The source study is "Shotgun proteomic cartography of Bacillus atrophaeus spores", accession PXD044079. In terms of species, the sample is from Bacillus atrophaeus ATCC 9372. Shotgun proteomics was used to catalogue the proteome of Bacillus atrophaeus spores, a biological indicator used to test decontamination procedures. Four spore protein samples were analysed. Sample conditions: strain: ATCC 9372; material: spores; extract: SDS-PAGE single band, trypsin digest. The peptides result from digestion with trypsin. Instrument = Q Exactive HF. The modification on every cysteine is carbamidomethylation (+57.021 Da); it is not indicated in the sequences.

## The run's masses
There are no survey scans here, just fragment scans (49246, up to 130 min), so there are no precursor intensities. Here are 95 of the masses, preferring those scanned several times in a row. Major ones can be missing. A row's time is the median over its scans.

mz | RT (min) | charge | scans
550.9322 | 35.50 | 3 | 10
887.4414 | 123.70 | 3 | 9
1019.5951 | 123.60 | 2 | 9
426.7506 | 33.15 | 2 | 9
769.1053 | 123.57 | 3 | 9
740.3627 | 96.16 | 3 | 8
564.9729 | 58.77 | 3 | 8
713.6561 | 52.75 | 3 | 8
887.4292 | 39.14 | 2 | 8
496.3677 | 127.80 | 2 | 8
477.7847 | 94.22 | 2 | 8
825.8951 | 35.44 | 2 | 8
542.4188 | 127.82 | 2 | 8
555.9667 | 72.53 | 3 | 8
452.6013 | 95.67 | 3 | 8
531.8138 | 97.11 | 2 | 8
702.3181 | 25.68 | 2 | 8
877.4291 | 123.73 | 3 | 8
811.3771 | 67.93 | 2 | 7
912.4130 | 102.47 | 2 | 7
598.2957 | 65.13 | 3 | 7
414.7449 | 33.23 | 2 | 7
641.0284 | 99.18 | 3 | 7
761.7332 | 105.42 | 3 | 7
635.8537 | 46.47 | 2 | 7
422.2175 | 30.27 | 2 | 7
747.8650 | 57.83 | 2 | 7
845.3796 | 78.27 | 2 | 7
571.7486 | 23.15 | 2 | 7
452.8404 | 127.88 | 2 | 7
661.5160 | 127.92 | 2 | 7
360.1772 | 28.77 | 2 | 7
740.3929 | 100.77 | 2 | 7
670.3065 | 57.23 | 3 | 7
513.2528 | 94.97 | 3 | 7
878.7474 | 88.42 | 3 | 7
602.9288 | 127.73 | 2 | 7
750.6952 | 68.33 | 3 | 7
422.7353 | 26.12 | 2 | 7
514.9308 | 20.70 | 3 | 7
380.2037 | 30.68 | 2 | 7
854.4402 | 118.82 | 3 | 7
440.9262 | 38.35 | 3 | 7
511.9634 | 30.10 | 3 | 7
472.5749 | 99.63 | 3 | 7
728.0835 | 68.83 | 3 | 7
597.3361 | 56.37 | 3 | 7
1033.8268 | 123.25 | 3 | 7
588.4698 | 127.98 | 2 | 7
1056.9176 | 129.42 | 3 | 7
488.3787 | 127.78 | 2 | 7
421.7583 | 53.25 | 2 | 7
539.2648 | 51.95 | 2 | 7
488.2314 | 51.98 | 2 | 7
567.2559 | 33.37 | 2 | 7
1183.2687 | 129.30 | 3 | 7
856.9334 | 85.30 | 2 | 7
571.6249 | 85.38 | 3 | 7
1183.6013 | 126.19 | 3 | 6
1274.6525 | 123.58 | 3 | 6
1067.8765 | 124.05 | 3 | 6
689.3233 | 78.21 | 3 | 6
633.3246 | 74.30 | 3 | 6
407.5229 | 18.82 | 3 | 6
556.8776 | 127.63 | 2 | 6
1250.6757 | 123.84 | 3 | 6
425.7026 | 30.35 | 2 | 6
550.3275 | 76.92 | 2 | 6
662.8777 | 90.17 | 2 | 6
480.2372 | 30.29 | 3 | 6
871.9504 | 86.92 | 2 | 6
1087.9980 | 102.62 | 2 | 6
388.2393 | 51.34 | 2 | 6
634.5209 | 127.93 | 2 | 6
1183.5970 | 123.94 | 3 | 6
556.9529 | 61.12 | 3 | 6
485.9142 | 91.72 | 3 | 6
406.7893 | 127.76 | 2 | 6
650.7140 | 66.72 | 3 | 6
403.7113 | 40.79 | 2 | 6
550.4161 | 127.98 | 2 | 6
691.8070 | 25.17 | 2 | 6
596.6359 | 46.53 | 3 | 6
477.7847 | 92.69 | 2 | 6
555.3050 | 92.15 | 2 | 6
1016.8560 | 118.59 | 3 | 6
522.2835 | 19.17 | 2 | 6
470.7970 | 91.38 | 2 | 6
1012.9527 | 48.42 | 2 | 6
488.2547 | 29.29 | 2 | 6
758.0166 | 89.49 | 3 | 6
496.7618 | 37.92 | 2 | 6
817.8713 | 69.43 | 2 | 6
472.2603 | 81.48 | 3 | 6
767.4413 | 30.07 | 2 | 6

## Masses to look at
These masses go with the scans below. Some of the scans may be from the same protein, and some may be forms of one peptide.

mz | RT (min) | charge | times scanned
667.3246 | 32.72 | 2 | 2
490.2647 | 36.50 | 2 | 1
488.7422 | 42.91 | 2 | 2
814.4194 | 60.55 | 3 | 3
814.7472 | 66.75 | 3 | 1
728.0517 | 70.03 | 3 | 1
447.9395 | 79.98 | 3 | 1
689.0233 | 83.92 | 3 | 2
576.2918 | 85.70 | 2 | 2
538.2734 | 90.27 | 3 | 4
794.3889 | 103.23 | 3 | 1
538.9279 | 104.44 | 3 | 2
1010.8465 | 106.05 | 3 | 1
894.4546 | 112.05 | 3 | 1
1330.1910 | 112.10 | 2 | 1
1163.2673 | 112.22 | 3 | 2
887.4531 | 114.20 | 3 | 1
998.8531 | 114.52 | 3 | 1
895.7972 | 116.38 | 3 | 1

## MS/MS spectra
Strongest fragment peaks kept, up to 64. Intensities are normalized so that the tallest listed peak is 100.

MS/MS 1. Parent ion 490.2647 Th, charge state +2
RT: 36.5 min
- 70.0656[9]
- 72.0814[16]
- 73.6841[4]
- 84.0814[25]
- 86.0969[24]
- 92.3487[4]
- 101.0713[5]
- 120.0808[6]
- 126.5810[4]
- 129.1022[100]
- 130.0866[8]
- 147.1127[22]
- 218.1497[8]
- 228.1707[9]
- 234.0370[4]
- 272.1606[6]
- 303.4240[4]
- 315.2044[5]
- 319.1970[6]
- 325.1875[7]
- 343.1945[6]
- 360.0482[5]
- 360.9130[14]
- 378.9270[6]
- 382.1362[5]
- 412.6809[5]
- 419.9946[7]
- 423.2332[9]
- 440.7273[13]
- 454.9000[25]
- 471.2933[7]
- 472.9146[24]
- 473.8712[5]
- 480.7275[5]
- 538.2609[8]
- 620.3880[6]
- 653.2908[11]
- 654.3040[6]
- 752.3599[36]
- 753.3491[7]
Fragment ions: {"y3": 423.2332, "y4": 538.2609, "y5": 653.2908, "y6": 752.3599, "y7++": 440.7273, "b2": 228.1707, "internal-KVD": 343.1945, "imm. V": 72.0814, "imm. K-NH3": 84.0814, "imm. F": 120.0808}
Possible sequences: {"VKVDDTFR": 0.99}
Source protein: DNA-directed DNA polymerase (BATR1942_18705, A0ABM5M3C9)

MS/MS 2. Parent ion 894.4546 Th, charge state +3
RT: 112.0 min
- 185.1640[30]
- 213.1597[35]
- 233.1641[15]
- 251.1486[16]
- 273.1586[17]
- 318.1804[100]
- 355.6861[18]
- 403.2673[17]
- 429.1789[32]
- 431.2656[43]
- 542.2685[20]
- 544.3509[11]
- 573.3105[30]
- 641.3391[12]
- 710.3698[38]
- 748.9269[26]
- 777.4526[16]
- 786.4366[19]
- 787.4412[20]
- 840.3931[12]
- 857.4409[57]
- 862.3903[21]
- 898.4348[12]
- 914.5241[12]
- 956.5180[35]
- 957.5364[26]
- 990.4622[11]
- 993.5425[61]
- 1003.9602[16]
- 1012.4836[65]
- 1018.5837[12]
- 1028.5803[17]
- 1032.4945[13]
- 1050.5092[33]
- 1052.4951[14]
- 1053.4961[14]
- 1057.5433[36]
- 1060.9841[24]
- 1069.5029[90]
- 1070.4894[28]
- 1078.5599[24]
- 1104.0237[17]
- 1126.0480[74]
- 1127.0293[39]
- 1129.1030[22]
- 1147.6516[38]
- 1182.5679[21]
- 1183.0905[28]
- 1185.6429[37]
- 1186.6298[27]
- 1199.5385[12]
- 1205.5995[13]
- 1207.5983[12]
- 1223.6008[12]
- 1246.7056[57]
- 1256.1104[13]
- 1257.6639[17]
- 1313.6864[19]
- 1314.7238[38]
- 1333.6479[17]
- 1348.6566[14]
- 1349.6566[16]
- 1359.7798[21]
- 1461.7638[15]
Fragment ions: {"y5": 573.3105, "y6": 710.3698, "y6++": 355.6861, "y7": 857.4409, "y8": 956.5180, "y9": 1057.5433, "y11": 1348.6566, "y17++": 1012.4836, "y18++": 1069.5029, "y19++": 1126.0480, "y20++": 1182.5679, "y21++": 1256.1104, "b3": 318.1804, "b4": 431.2656, "b5": 544.3509, "b11": 1205.5995, "y17-NH3++": 1003.9602, "y18-NH3++": 1060.9841, "a4": 403.2673, "y11 isotope": 1349.6566}
Possible sequences: {"GLFIINPEGELQYQTVFHNNIGR and a sodium ion in place of a proton (+21.982 Da), position not fixed by the fragments": 0.90}
Source protein: 2-cys peroxiredoxin (BATR1942_04875, A0ABM5LVR2)

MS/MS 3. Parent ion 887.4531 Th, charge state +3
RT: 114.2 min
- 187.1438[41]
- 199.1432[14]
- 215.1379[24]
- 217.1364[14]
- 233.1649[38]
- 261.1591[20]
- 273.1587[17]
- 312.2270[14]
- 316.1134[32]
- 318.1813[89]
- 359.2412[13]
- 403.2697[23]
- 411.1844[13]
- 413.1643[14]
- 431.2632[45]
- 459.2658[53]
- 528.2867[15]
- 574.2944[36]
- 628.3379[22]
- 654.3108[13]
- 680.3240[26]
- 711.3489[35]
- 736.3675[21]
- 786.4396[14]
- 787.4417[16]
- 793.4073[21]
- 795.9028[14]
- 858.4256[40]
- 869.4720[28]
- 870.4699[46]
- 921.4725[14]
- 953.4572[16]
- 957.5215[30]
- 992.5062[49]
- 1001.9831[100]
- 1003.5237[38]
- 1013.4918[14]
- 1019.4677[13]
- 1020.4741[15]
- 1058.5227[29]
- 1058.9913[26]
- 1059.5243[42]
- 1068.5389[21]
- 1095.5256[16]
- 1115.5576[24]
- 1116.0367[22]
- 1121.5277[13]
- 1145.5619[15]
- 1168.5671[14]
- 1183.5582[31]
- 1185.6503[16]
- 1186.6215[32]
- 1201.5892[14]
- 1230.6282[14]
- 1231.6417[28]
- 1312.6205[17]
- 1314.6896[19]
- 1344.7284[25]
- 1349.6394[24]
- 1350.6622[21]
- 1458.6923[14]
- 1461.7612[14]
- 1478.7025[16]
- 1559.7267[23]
Against scan 2, the neutral mass is about 21.00 Da lighter. Shared peaks include scan 2's b3 and b4. Moved by the same mass, divided by the ion's charge: scan 2's y17++ to 1001.9831, y18++ to 1058.9913, y19++ to 1115.5576.
Fragment ions: {"y4": 459.2658, "y5": 574.2944, "y6": 711.3489, "y7": 858.4256, "y9": 1058.5227, "y11": 1349.6394, "y13++": 795.9028, "y16++": 953.4572, "y17++": 1001.9831, "y18++": 1058.9913, "y19++": 1115.5576, "b3": 318.1813, "b4": 431.2632, "y10-H2O": 1168.5671, "a4": 403.2697, "internal-EGE": 316.1134, "internal-PEGE": 413.1643, "internal-PEGELQ": 654.3108}
Possible sequences: {"GLFIINPEGELQYQTVFHN(+0.98)NIGR": 0.95}
Source protein: 2-cys peroxiredoxin (BATR1942_04875, A0ABM5LVR2)

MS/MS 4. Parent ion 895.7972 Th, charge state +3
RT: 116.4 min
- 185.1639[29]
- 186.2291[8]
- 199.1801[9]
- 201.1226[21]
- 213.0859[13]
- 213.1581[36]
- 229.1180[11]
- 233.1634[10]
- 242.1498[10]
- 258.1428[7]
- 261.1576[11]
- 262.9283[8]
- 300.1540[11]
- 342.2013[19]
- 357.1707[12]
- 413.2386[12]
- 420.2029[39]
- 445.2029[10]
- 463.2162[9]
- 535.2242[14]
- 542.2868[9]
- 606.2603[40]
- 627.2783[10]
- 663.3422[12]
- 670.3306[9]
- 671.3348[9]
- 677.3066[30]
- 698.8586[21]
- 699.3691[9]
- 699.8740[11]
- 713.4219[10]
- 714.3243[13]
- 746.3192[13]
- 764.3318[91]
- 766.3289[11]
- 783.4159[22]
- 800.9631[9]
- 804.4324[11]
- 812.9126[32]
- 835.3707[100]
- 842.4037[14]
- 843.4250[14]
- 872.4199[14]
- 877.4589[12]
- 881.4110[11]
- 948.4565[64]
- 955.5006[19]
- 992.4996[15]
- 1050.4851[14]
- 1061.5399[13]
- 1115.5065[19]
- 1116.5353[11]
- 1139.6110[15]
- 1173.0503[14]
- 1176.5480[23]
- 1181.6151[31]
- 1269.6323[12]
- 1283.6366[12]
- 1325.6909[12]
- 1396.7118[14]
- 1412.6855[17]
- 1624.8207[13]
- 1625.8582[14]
Fragment ions: {"y4": 420.2029, "y5": 535.2242, "y6": 606.2603, "y7": 677.3066, "y8": 764.3318, "y9": 835.3707, "y10": 948.4565, "y11": 1061.5399, "y12": 1176.5480, "b2": 213.1581, "b3": 342.2013, "b4": 413.2386, "b5": 542.2868, "b6": 670.3306, "b7": 783.4159, "b10": 1139.6110, "b12": 1325.6909, "b12++": 663.3422, "b13": 1396.7118, "b13++": 698.8586, "b15": 1624.8207, "b15++": 812.9126, "y8-H2O": 746.3192, "b24-H2O++": 1181.6151, "a2": 185.1639, "internal-VE-CO": 201.1226, "internal-VE": 229.1180, "internal-QL": 242.1498, "internal-VEA": 300.1540, "internal-GALD": 357.1707}
Possible sequences: {"IVEAEQLKVEEGALDIIASAADGGMR": 0.99}
Source protein: DNA-directed DNA polymerase (BATR1942_18705, A0ABM5M3C9)

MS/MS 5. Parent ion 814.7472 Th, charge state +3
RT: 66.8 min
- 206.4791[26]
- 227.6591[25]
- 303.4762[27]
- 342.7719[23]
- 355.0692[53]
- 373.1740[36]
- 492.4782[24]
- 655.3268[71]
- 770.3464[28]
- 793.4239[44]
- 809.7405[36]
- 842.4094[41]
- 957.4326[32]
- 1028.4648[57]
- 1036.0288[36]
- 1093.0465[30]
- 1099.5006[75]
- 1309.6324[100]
Fragment ions: {"y8": 957.4326, "y9": 1028.4648, "y10": 1099.5006, "y12": 1309.6324, "y12++": 655.3268, "y20++": 1093.0465, "b3": 373.1740, "b8": 842.4094}
Possible sequences: {"KEN(+0.98)GLGELKYPLAADTNHEVSR": 0.75, "other": 0.25}
Source protein: 2-cys peroxiredoxin (BATR1942_04875, A0ABM5LVR2), if the peptide is right

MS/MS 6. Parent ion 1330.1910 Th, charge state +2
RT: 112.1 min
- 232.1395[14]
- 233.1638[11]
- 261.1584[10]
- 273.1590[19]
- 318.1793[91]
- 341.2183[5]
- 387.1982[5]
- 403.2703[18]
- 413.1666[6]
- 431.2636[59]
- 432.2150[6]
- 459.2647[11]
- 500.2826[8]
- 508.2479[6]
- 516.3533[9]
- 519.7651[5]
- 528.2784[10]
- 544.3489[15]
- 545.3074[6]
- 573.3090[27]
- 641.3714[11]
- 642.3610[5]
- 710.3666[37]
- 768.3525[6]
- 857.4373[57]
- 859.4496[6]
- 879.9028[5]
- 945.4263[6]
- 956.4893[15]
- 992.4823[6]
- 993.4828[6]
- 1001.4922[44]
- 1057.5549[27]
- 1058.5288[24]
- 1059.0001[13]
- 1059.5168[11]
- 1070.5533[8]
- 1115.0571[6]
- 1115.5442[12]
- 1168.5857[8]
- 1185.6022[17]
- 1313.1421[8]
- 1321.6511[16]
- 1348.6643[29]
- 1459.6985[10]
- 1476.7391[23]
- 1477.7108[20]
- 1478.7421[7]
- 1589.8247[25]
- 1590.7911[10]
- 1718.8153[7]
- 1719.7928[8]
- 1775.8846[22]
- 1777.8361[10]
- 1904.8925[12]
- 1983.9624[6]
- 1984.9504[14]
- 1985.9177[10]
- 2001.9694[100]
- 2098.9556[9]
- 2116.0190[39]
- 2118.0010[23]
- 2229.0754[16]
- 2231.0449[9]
Against scan 3, the neutral mass is about 0.97 Da lighter. The peaks in common include scan 3's b3, b4 and y4. Shifted by that mass, divided by the ion's charge: scan 3's y6 to 710.3666, y7 to 857.4373, y9 to 1057.5549, y11 to 1348.6643, y17++ to 1001.4922.
Fragment ions: {"y2": 232.1395, "y4": 459.2647, "y5": 573.3090, "y6": 710.3666, "y7": 857.4373, "y8": 956.4893, "y9": 1057.5549, "y10": 1185.6022, "y11": 1348.6643, "y12": 1476.7391, "y13": 1589.8247, "y15": 1775.8846, "y16": 1904.8925, "y17": 2001.9694, "y17++": 1001.4922, "y18": 2116.0190, "y18++": 1058.5288, "y19": 2229.0754, "y19++": 1115.0571, "b3": 318.1793, "b4": 431.2636, "b5": 544.3489, "b10": 1070.5533, "y10-NH3": 1168.5857, "y12-NH3": 1459.6985, "y17-H2O": 1983.9624, "y17-NH3": 1984.9504, "y17-H2O++": 992.4823, "y18-NH3": 2098.9556, "b6-NH3": 641.3714, "a4": 403.2703, "a5": 516.3533, "parent-NH3++": 1321.6511, "internal-LF-CO": 233.1638, "internal-LF": 261.1584, "internal-IIN": 341.2183, "internal-PEGE": 413.1666}
Possible sequences: {"GLFIINPEGELQYQTVFHNNIGR": 0.99}
Source protein: 2-cys peroxiredoxin (BATR1942_04875, A0ABM5LVR2)

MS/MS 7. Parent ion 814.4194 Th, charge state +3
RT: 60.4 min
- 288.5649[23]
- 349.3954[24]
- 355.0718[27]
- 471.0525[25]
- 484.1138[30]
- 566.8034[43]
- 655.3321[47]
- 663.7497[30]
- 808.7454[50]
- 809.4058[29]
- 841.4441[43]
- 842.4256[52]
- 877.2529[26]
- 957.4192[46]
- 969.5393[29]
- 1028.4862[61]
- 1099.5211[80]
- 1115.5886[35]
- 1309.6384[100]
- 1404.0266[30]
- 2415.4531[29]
Fragment ions: {"y7": 842.4256, "y9": 1028.4862, "y10": 1099.5211, "y12": 1309.6384, "y12++": 655.3321, "b8": 841.4441, "b9": 969.5393, "b10++": 566.8034, "b10-NH3": 1115.5886, "parent-NH3+++": 808.7454}
Possible sequences: {"KENGLGELKYPLAADTNHEVSR": 0.90}
Source protein: 2-cys peroxiredoxin (BATR1942_04875, A0ABM5LVR2)

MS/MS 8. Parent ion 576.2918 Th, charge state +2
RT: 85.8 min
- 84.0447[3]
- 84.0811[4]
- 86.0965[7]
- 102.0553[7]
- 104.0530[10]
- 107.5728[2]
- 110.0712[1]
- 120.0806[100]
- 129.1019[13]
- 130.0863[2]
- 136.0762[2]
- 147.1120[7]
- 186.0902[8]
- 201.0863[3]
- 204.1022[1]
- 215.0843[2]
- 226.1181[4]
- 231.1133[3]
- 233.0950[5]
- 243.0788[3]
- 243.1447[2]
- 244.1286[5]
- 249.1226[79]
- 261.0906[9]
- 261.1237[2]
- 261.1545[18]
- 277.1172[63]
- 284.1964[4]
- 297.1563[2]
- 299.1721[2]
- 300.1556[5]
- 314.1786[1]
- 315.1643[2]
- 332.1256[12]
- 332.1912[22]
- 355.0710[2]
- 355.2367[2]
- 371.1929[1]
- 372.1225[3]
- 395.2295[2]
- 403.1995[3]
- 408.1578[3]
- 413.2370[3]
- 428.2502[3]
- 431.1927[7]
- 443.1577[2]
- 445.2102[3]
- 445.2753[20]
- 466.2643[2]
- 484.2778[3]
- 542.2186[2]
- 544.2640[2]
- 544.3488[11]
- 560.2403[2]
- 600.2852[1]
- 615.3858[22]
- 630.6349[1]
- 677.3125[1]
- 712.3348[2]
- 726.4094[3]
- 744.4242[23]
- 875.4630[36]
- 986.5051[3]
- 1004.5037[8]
Fragment ions: {"y1": 147.1120, "y2": 261.1545, "y3": 332.1912, "y4": 445.2753, "y5": 544.3488, "y6": 615.3858, "y7": 744.4242, "y8": 875.4630, "y9": 1004.5037, "b2": 277.1172, "b3": 408.1578, "y1-H2O": 129.1019, "y1-NH3": 130.0863, "y2-H2O": 243.1447, "y2-NH3": 244.1286, "y3-H2O": 314.1786, "y3-NH3": 315.1643, "y4-NH3": 428.2502, "y7-H2O": 726.4094, "a2": 249.1226, "internal-EA": 201.0863, "internal-EM-CO": 233.0950, "internal-EM-H2O": 243.0788, "internal-EM": 261.0906, "internal-AVL": 284.1964, "internal-LAN": 299.1721, "internal-EAV": 300.1556, "internal-MEA": 332.1256, "internal-EAVL": 413.2370, "internal-MEAV": 431.1927, "imm. E-H2O": 84.0447, "imm. K-NH3": 84.0811, "imm. L/I": 86.0965, "imm. E": 102.0553, "imm. M": 104.0530, "imm. F": 120.0806}
Possible sequences: {"FEMEAVLANK": 0.99}
Source protein: 2-cys peroxiredoxin (BATR1942_04875, A0ABM5LVR2)

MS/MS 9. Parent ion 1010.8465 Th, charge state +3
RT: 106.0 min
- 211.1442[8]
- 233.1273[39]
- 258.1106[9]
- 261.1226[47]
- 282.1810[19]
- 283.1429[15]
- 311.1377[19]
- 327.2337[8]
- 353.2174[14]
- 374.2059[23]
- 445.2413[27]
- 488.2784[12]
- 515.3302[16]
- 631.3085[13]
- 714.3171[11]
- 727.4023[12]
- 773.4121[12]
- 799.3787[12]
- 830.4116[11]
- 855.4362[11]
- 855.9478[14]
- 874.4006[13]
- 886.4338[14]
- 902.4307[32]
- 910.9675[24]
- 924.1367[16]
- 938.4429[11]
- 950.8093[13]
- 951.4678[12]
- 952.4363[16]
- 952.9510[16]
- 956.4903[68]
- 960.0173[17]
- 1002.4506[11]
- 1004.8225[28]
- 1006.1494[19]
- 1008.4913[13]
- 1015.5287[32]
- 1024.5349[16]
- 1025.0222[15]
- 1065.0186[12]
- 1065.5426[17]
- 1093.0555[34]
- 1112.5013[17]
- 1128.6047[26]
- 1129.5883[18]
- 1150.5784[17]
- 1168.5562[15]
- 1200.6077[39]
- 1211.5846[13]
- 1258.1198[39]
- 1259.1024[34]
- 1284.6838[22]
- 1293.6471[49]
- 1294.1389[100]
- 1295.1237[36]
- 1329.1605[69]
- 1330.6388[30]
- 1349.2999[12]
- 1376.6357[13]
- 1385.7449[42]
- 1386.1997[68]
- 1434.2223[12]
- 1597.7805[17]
Fragment ions: {"y5": 515.3302, "y7": 773.4121, "y9": 1015.5287, "y10": 1128.6047, "y17++": 960.0173, "y18++": 1024.5349, "y19++": 1093.0555, "y21++": 1200.6077, "y22++": 1258.1198, "y23++": 1293.6471, "y24++": 1329.1605, "y25+++": 924.1367, "y26++": 1434.2223, "y26+++": 956.4903, "b2": 261.1226, "b3": 374.2059, "b4": 445.2413, "b6": 631.3085, "b10": 1112.5013, "b11": 1211.5846, "b16++": 902.4307, "b18++": 1008.4913, "b19++": 1065.0186, "a2": 233.1273, "parent-H2O+++": 1004.8225, "internal-PL": 211.1442, "internal-PLA": 282.1810, "internal-PLAA": 353.2174, "y23++ isotope": 1294.1389}
Possible sequences: {"YPLAADTNHEVSREYGVLIEEEGVALR": 0.99}
Source protein: 2-cys peroxiredoxin (BATR1942_04875, A0ABM5LVR2)

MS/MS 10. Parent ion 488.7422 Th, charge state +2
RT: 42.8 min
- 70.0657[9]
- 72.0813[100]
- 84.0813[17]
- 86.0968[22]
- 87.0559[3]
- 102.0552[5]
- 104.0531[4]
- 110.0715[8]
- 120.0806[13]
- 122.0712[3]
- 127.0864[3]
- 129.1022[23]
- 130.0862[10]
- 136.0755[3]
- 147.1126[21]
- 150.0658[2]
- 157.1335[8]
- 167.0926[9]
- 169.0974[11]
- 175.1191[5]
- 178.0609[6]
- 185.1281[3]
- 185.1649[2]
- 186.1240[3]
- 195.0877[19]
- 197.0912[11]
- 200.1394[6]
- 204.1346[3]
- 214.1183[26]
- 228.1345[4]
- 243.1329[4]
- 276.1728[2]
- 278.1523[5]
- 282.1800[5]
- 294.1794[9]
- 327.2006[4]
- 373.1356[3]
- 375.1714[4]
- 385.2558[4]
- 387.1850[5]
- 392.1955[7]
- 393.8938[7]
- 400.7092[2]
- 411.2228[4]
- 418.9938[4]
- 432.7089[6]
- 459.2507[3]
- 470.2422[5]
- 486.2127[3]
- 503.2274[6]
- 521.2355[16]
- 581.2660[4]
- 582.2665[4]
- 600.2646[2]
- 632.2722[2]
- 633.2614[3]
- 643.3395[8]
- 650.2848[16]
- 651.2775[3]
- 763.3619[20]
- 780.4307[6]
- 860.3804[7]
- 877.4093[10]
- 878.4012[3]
Fragment ions: {"y1": 147.1126, "y2": 278.1523, "y3": 392.1955, "y4": 521.2355, "y5": 650.2848, "y6": 763.3619, "y7": 877.4093, "b2": 214.1183, "b3": 327.2006, "y1-H2O": 129.1022, "y1-NH3": 130.0862, "y3-NH3": 375.1714, "y4-H2O": 503.2274, "y5-H2O": 632.2722, "y5-NH3": 633.2614, "y7-NH3": 860.3804, "b2-NH3": 197.0912, "a2": 186.1240, "internal-NL-CO": 200.1394, "internal-NL": 228.1345, "internal-LE": 243.1329, "internal-EEN": 373.1356, "imm. V": 72.0813, "imm. K-NH3": 84.0813, "imm. L/I": 86.0968, "imm. N": 87.0559, "imm. E": 102.0552, "imm. M": 104.0531}
Possible sequences: {"VNLEENMK": 0.99}
Source protein: 2-cys peroxiredoxin (BATR1942_04875, A0ABM5LVR2)

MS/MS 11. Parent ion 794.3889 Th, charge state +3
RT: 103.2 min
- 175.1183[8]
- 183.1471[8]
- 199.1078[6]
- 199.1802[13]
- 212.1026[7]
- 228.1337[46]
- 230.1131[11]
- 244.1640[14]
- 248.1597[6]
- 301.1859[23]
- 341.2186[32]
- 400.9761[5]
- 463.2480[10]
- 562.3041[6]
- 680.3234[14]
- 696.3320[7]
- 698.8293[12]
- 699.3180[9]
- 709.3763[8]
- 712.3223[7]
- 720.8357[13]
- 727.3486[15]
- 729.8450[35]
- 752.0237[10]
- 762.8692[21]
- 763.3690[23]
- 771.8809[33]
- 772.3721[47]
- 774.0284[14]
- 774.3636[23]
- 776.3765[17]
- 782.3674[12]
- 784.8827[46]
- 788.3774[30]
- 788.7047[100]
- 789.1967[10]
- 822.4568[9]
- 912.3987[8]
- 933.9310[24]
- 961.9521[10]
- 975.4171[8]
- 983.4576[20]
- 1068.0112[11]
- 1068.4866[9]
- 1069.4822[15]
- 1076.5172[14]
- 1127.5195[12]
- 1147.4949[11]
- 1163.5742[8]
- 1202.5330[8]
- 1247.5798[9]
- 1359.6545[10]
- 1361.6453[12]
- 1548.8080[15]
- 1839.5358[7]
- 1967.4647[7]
Fragment ions: nothing assigned
Possible sequences: no peptide assigned

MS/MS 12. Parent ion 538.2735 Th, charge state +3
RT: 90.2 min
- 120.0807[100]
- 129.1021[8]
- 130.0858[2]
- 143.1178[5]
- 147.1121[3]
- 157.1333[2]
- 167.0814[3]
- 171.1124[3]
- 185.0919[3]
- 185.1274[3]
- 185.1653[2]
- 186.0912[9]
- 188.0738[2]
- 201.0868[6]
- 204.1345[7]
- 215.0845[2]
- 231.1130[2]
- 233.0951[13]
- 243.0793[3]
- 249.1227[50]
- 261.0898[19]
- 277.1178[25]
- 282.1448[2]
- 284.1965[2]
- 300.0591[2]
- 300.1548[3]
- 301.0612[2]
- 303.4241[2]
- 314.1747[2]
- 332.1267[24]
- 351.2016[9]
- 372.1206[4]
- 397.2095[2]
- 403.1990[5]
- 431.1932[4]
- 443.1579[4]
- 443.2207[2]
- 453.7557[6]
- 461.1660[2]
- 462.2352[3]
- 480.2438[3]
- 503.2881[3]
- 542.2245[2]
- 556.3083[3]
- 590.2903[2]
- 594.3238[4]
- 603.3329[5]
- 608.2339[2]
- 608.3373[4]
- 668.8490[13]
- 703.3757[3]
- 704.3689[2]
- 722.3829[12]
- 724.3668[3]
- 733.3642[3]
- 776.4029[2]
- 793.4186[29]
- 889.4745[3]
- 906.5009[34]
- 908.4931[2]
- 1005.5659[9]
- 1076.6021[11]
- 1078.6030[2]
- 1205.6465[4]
Compared with scan 8, this peptide measures about 461.23 Da heavier. Shared peaks include scan 8's b2 and y1. Shifted by that mass: scan 8's y2 to 722.3829 (y6 here), y3 to 793.4186 (y7 here), y4 to 906.5009 (y8 here), y5 to 1005.5659 (y9 here), y6 to 1076.6021 (y10 here).
Fragment ions: {"y1": 147.1121, "y2": 204.1345, "y3": 351.2016, "y4": 480.2438, "y5": 608.3373, "y6": 722.3829, "y7": 793.4186, "y7++": 397.2095, "y8": 906.5009, "y8++": 453.7557, "y9": 1005.5659, "y9++": 503.2881, "y10": 1076.6021, "y11": 1205.6465, "y11++": 603.3329, "y12++": 668.8490, "y13++": 733.3642, "b2": 277.1178, "b5": 608.2339, "y1-H2O": 129.1021, "y1-NH3": 130.0858, "y4-H2O": 462.2352, "y6-H2O": 704.3689, "y8-NH3": 889.4745, "y11-H2O++": 594.3238, "y13-H2O++": 724.3668, "a2": 249.1227, "internal-AV-CO": 143.1178, "internal-LA-CO": 157.1333, "internal-AV": 171.1124, "internal-LA": 185.1274, "internal-EA": 201.0868, "internal-EM-CO": 233.0951, "internal-EM-H2O": 243.0793, "internal-EM": 261.0898, "internal-EAV-H2O": 282.1448, "internal-AVL": 284.1965, "internal-EAV": 300.1548, "internal-MEA": 332.1267, "internal-MEAV": 431.1932, "internal-ANKE": 443.2207, "internal-EMEA": 461.1660, "imm. F": 120.0807}
Possible sequences: {"FEMEAVLANKEFGK": 0.99}
Source protein: 2-cys peroxiredoxin (BATR1942_04875, A0ABM5LVR2)

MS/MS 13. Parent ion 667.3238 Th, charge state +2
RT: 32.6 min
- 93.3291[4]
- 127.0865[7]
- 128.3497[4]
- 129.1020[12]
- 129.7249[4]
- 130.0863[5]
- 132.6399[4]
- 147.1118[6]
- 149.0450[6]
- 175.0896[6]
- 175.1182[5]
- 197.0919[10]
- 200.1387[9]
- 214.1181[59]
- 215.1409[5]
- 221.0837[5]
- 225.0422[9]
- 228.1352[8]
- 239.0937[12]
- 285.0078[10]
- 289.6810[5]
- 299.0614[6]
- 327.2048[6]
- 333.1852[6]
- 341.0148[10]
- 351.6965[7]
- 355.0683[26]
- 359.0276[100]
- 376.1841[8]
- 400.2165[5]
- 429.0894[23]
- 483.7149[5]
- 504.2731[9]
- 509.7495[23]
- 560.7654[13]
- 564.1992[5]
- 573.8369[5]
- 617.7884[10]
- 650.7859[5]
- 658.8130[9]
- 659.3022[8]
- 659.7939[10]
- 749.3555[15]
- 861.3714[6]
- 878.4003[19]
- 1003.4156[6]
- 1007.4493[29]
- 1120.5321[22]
Relative to scan 10, this peptide measures about 357.16 Da heavier. Shared peaks include scan 10's b2, b3 and y1. Shifted by that mass: that scan's y3 to 749.3555 (y6 here), y4 to 878.4003 (y7 here), y5 to 1007.4493 (y8 here), y6 to 1120.5321 (y9 here).
Fragment ions: {"y1": 147.1118, "y3": 376.1841, "y4": 504.2731, "y6": 749.3555, "y7": 878.4003, "y8": 1007.4493, "y9": 1120.5321, "y9++": 560.7654, "y10++": 617.7884, "b2": 214.1181, "b3": 327.2048, "y1-H2O": 129.1020, "y1-NH3": 130.0863, "y7-NH3": 861.3714, "b2-NH3": 197.0919, "parent-NH3++": 658.8130}
Possible sequences: {"VNLEENMKNDK": 0.99}
Source protein: 2-cys peroxiredoxin (BATR1942_04875, A0ABM5LVR2)

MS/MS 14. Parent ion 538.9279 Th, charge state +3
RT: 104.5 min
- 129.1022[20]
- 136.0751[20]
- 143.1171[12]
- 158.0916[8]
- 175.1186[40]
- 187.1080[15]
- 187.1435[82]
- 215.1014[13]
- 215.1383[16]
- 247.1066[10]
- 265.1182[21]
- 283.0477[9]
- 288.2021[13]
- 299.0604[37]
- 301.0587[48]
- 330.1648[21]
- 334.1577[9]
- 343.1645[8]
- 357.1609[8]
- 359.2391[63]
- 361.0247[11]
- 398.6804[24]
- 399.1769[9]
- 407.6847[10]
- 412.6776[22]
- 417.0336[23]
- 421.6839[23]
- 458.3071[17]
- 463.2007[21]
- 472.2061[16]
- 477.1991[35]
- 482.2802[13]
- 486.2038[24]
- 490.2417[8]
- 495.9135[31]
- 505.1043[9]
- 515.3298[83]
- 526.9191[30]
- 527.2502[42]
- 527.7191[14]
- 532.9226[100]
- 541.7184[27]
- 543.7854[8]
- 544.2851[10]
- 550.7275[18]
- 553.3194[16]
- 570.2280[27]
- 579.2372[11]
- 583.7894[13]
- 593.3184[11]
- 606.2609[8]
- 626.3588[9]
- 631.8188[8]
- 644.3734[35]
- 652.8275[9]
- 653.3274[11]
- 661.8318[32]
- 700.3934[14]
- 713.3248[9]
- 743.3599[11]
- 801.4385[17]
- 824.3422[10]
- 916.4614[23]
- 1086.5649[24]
Fragment ions: {"y1": 175.1186, "y2": 288.2021, "y3": 359.2391, "y4": 458.3071, "y5": 515.3298, "y6": 644.3734, "y9++": 527.2502, "y10++": 583.7894, "y12++": 661.8318, "y13++": 743.3599, "y13+++": 495.9135, "y1-NH3": 158.0916, "y6-H2O": 626.3588, "y12-H2O++": 652.8275, "y12-NH3++": 653.3274, "b7-H2O": 824.3422, "a2": 265.1182, "parent-H2O+++": 532.9226, "imm. Y": 136.0751}
Possible sequences: {"EYGVLIEEEGVALR, carrying a calcium ion in place of two protons (+37.947 Da) at an undetermined site": 0.90}
Source protein: 2-cys peroxiredoxin (BATR1942_04875, A0ABM5LVR2)

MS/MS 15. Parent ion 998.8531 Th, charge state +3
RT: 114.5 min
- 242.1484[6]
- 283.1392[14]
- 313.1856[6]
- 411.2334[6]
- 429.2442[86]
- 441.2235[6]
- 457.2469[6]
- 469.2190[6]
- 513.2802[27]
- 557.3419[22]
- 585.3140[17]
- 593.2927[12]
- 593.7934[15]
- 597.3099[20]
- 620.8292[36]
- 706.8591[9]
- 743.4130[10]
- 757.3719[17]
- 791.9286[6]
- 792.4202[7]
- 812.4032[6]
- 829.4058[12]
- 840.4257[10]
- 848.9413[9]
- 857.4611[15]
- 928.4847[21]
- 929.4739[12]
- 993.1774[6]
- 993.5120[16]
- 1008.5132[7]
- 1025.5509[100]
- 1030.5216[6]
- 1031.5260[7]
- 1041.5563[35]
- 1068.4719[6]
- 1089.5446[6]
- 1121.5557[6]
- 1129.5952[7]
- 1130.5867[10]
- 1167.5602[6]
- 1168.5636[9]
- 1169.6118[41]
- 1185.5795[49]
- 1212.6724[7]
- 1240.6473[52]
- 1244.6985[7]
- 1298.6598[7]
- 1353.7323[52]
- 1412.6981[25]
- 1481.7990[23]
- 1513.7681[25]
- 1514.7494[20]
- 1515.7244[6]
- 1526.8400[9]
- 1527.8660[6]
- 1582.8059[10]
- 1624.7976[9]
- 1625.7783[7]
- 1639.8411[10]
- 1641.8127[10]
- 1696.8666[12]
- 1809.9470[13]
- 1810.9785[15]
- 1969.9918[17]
Fragment ions: {"y4": 429.2442, "y5": 557.3419, "y6": 743.4130, "y7": 857.4611, "y9": 1025.5509, "y9++": 513.2802, "y10": 1185.5795, "y10++": 593.2927, "y11": 1298.6598, "y13": 1412.6981, "y13++": 706.8591, "y14": 1513.7681, "y14++": 757.3719, "y15": 1641.8127, "b7": 829.4058, "b8": 928.4847, "b9": 1041.5563, "b10": 1169.6118, "b10++": 585.3140, "b11": 1240.6473, "b11++": 620.8292, "b12": 1353.7323, "b13": 1481.7990, "b14++": 791.9286, "b15": 1639.8411, "b16": 1696.8666, "b16++": 848.9413, "b17": 1809.9470, "b18": 1969.9918, "y4-H2O": 411.2334, "y7-NH3": 840.4257, "y9-NH3": 1008.5132, "y10-NH3": 1168.5636, "y15-NH3": 1624.7976, "y15-H2O++": 812.4032, "parent-NH3+++": 993.1774, "internal-LQ": 242.1484, "internal-PAN": 283.1392, "internal-LQA": 313.1856, "internal-PANW": 469.2190, "internal-PANWK": 597.3099, "y10++ isotope": 593.7934, "parent-NH3+++ isotope": 993.5120}
Possible sequences: {"DVDETLRVLQALQTGGLCPANWKPGQK": 0.99}
Source protein: 2-cys peroxiredoxin (BATR1942_04875, A0ABM5LVR2)

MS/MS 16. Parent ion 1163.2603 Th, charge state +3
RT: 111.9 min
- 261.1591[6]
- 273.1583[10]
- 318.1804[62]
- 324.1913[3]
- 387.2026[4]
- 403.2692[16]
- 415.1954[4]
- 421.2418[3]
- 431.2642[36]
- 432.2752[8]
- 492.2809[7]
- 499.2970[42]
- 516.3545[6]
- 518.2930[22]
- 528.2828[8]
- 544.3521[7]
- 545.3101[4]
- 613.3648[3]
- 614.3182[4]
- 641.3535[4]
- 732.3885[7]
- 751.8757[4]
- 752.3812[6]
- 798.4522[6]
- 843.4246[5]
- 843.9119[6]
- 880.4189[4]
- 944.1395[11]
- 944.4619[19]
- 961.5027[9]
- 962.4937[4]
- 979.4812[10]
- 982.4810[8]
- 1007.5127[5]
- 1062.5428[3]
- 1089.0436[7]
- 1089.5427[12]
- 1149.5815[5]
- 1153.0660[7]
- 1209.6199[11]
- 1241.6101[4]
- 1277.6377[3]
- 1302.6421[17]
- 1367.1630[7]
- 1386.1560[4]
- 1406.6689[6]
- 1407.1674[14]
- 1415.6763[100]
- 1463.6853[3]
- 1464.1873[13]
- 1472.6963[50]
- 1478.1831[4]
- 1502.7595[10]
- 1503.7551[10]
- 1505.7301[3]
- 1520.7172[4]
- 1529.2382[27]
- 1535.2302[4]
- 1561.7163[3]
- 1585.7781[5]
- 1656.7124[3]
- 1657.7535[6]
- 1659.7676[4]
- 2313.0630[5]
Relative to scan 6, the neutral mass is about 828.39 Da heavier. Recurring here: scan 6's b3, b4 and b5. Shifted by that mass, divided by the ion's charge: that scan's y17++ to 1415.6763 (y24++ here), y18++ to 1472.6963 (y25++ here), y19++ to 1529.2382 (y26++ here).
Fragment ions: {"y4": 518.2930, "y6": 732.3885, "y14++": 843.4246, "y17++": 1007.5127, "y18++": 1089.0436, "y19++": 1153.0660, "y20++": 1209.6199, "y22++": 1302.6421, "y23++": 1367.1630, "y24++": 1415.6763, "y25++": 1472.6963, "y26++": 1529.2382, "y27++": 1585.7781, "b3": 318.1804, "b4": 431.2642, "b5": 544.3521, "y24-H2O++": 1406.6689, "y24-NH3++": 1407.1674, "y25-H2O++": 1463.6853, "y25-NH3++": 1464.1873, "y26-NH3++": 1520.7172, "b6-NH3": 641.3535, "b20-NH3++": 1149.5815, "a4": 403.2692, "a5": 516.3545, "internal-LF": 261.1591, "y18++ isotope": 1089.5427}
Possible sequences: {"GLFIINPEGELQYQTVFHNNIGRDVDETLR": 0.90}
Source protein: 2-cys peroxiredoxin (BATR1942_04875, A0ABM5LVR2)

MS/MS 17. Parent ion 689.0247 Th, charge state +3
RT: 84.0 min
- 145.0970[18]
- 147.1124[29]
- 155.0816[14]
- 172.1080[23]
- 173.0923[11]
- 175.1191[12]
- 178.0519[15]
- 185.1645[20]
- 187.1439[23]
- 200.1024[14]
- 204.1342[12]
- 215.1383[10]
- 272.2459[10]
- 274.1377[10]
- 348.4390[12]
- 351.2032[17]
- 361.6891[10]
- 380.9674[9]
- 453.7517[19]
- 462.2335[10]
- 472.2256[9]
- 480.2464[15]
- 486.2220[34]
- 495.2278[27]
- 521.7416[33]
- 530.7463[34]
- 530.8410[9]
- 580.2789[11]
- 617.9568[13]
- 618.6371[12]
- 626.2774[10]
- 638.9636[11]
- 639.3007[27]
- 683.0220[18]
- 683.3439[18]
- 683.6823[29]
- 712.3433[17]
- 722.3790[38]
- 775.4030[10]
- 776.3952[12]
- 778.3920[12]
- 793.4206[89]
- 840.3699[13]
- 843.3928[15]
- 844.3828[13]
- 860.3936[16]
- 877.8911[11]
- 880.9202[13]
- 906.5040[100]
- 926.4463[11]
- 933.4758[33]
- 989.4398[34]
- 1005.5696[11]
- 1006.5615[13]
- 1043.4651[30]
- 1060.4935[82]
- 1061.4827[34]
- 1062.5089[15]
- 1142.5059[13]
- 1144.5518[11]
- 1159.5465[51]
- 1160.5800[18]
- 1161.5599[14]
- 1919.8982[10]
Against scan 12, this peptide measures about 452.25 Da heavier. Shared peaks include scan 12's y2, y3, y4, y6, y7, y8, y8++ and y9. Shifted by that mass: that scan's b5 to 1060.4935 (b9 here).
Fragment ions: {"y1": 147.1124, "y2": 204.1342, "y3": 351.2032, "y4": 480.2464, "y6": 722.3790, "y6++": 361.6891, "y7": 793.4206, "y8": 906.5040, "y8++": 453.7517, "y9": 1005.5696, "y16++": 933.4758, "b2": 200.1024, "b7": 860.3936, "b8": 989.4398, "b8++": 495.2278, "b9": 1060.4935, "b9++": 530.7463, "b10": 1159.5465, "b10++": 580.2789, "y4-H2O": 462.2335, "y7-H2O": 775.4030, "y7-NH3": 776.3952, "b6-NH3": 712.3433, "b7-NH3": 843.3928, "b8-H2O++": 486.2220, "b9-NH3": 1043.4651, "b9-H2O++": 521.7416, "a2": 172.1080, "parent-H2O+++": 683.0220, "parent-NH3+++": 683.3439, "parent-NH3+++ isotope": 683.6823}
Possible sequences: {"QAPRFEMEAVLANKEFGK": 0.99}
Source protein: 2-cys peroxiredoxin (BATR1942_04875, A0ABM5LVR2)

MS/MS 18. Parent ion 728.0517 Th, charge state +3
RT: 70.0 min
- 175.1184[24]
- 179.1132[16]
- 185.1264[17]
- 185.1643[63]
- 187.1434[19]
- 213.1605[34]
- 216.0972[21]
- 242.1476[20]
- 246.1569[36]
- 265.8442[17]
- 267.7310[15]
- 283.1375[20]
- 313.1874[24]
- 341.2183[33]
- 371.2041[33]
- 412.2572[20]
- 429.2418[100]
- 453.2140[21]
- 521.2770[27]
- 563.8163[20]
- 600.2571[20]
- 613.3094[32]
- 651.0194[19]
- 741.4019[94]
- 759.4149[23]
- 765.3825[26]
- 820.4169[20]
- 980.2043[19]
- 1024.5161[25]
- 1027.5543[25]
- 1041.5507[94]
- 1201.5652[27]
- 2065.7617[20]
Fragment ions: {"y4": 429.2418, "y6": 759.4149, "y9": 1041.5507, "y9++": 521.2770, "y10": 1201.5652, "y14++": 765.3825, "b2": 213.1605, "b3": 341.2183, "b4": 412.2572, "y9-NH3": 1024.5161, "y15-H2O++": 820.4169, "a2": 185.1643, "internal-AL": 185.1264, "internal-TGG": 216.0972, "internal-LQ": 242.1476, "internal-PAN": 283.1375, "internal-LQA": 313.1874, "internal-PANW(+15.99)K": 613.3094}
Possible sequences: {"VLQALQTGGLCPANW(+15.99)KPGQK": 0.40, "other": 0.60}
Source protein: 2-cys peroxiredoxin (BATR1942_04875, A0ABM5LVR2), if the peptide is right

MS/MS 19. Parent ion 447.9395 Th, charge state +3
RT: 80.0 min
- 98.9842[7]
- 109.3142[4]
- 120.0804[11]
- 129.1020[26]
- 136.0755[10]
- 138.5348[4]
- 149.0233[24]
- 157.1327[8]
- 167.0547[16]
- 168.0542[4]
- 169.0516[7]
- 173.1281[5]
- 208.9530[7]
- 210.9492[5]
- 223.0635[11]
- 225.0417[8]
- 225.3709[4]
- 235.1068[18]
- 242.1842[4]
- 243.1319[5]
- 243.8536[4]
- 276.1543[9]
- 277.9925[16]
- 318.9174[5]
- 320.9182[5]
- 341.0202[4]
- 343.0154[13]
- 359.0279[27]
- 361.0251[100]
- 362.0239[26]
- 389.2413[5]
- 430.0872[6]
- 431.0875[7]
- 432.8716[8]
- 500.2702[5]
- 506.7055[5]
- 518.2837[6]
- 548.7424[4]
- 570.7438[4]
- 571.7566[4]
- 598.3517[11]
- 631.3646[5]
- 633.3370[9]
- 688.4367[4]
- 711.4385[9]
Fragment ions: {"y2": 276.1543, "y3": 389.2413, "y4": 518.2837, "y5": 631.3646, "b2": 242.1842, "b6": 598.3517, "b7": 711.4385, "y4-H2O": 500.2702}
Possible sequences: {"KLVGAELIEIKE": 0.90}
Source protein: DNA-directed DNA polymerase (BATR1942_18705, A0ABM5M3C9)

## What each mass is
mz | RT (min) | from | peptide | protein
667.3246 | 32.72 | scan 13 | VNLEENMKNDK | 2-cys peroxiredoxin (A0ABM5LVR2)
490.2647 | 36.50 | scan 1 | VKVDDTFR | DNA-directed DNA polymerase (A0ABM5M3C9)
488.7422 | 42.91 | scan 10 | VNLEENMK | 2-cys peroxiredoxin (A0ABM5LVR2)
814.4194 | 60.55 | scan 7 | KENGLGELKYPLAADTNHEVSR | 2-cys peroxiredoxin (A0ABM5LVR2)
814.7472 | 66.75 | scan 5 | KEN(+0.98)GLGELKYPLAADTNHEVSR (uncertain) | 2-cys peroxiredoxin (A0ABM5LVR2), if the peptide is right
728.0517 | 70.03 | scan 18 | VLQALQTGGLCPANW(+15.99)KPGQK (only a guess) | 2-cys peroxiredoxin (A0ABM5LVR2), if the peptide is right
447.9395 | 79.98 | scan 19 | KLVGAELIEIKE | DNA-directed DNA polymerase (A0ABM5M3C9)
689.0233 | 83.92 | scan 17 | QAPRFEMEAVLANKEFGK | 2-cys peroxiredoxin (A0ABM5LVR2)
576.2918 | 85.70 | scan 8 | FEMEAVLANK | 2-cys peroxiredoxin (A0ABM5LVR2)
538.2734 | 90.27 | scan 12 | FEMEAVLANKEFGK | 2-cys peroxiredoxin (A0ABM5LVR2)
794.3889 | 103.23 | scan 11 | unknown | -
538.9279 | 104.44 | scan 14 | EYGVLIEEEGVALR + a calcium ion in place of two protons (+37.947 Da) (site open) | 2-cys peroxiredoxin (A0ABM5LVR2)
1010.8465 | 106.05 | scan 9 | YPLAADTNHEVSREYGVLIEEEGVALR | 2-cys peroxiredoxin (A0ABM5LVR2)
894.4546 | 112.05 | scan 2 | GLFIINPEGELQYQTVFHNNIGR with a sodium ion in place of a proton (+21.982 Da); the site is not settled | 2-cys peroxiredoxin (A0ABM5LVR2)
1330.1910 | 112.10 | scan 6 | GLFIINPEGELQYQTVFHNNIGR | 2-cys peroxiredoxin (A0ABM5LVR2)
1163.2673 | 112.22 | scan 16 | GLFIINPEGELQYQTVFHNNIGRDVDETLR | 2-cys peroxiredoxin (A0ABM5LVR2)
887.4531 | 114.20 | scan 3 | GLFIINPEGELQYQTVFHN(+0.98)NIGR | 2-cys peroxiredoxin (A0ABM5LVR2)
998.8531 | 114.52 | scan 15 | DVDETLRVLQALQTGGLCPANWKPGQK | 2-cys peroxiredoxin (A0ABM5LVR2)
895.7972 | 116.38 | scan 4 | IVEAEQLKVEEGALDIIASAADGGMR | DNA-directed DNA polymerase (A0ABM5M3C9)

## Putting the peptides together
- Scans 1, 4 and 19: 3 peptides of DNA-directed DNA polymerase (BATR1942_18705, A0ABM5M3C9). These scans cover residues 190-215, 308-315 and 553-564 of its 564 residues.
- Scans 2, 3, 6, 7, 8, 9, 10, 12, 13, 14, 15, 16 and 17: 11 peptides of 2-cys peroxiredoxin (BATR1942_04875, A0ABM5LVR2). These scans cover residues 9-37 and 93-178 of its 180 residues. Scans 5 and 18 may belong here too.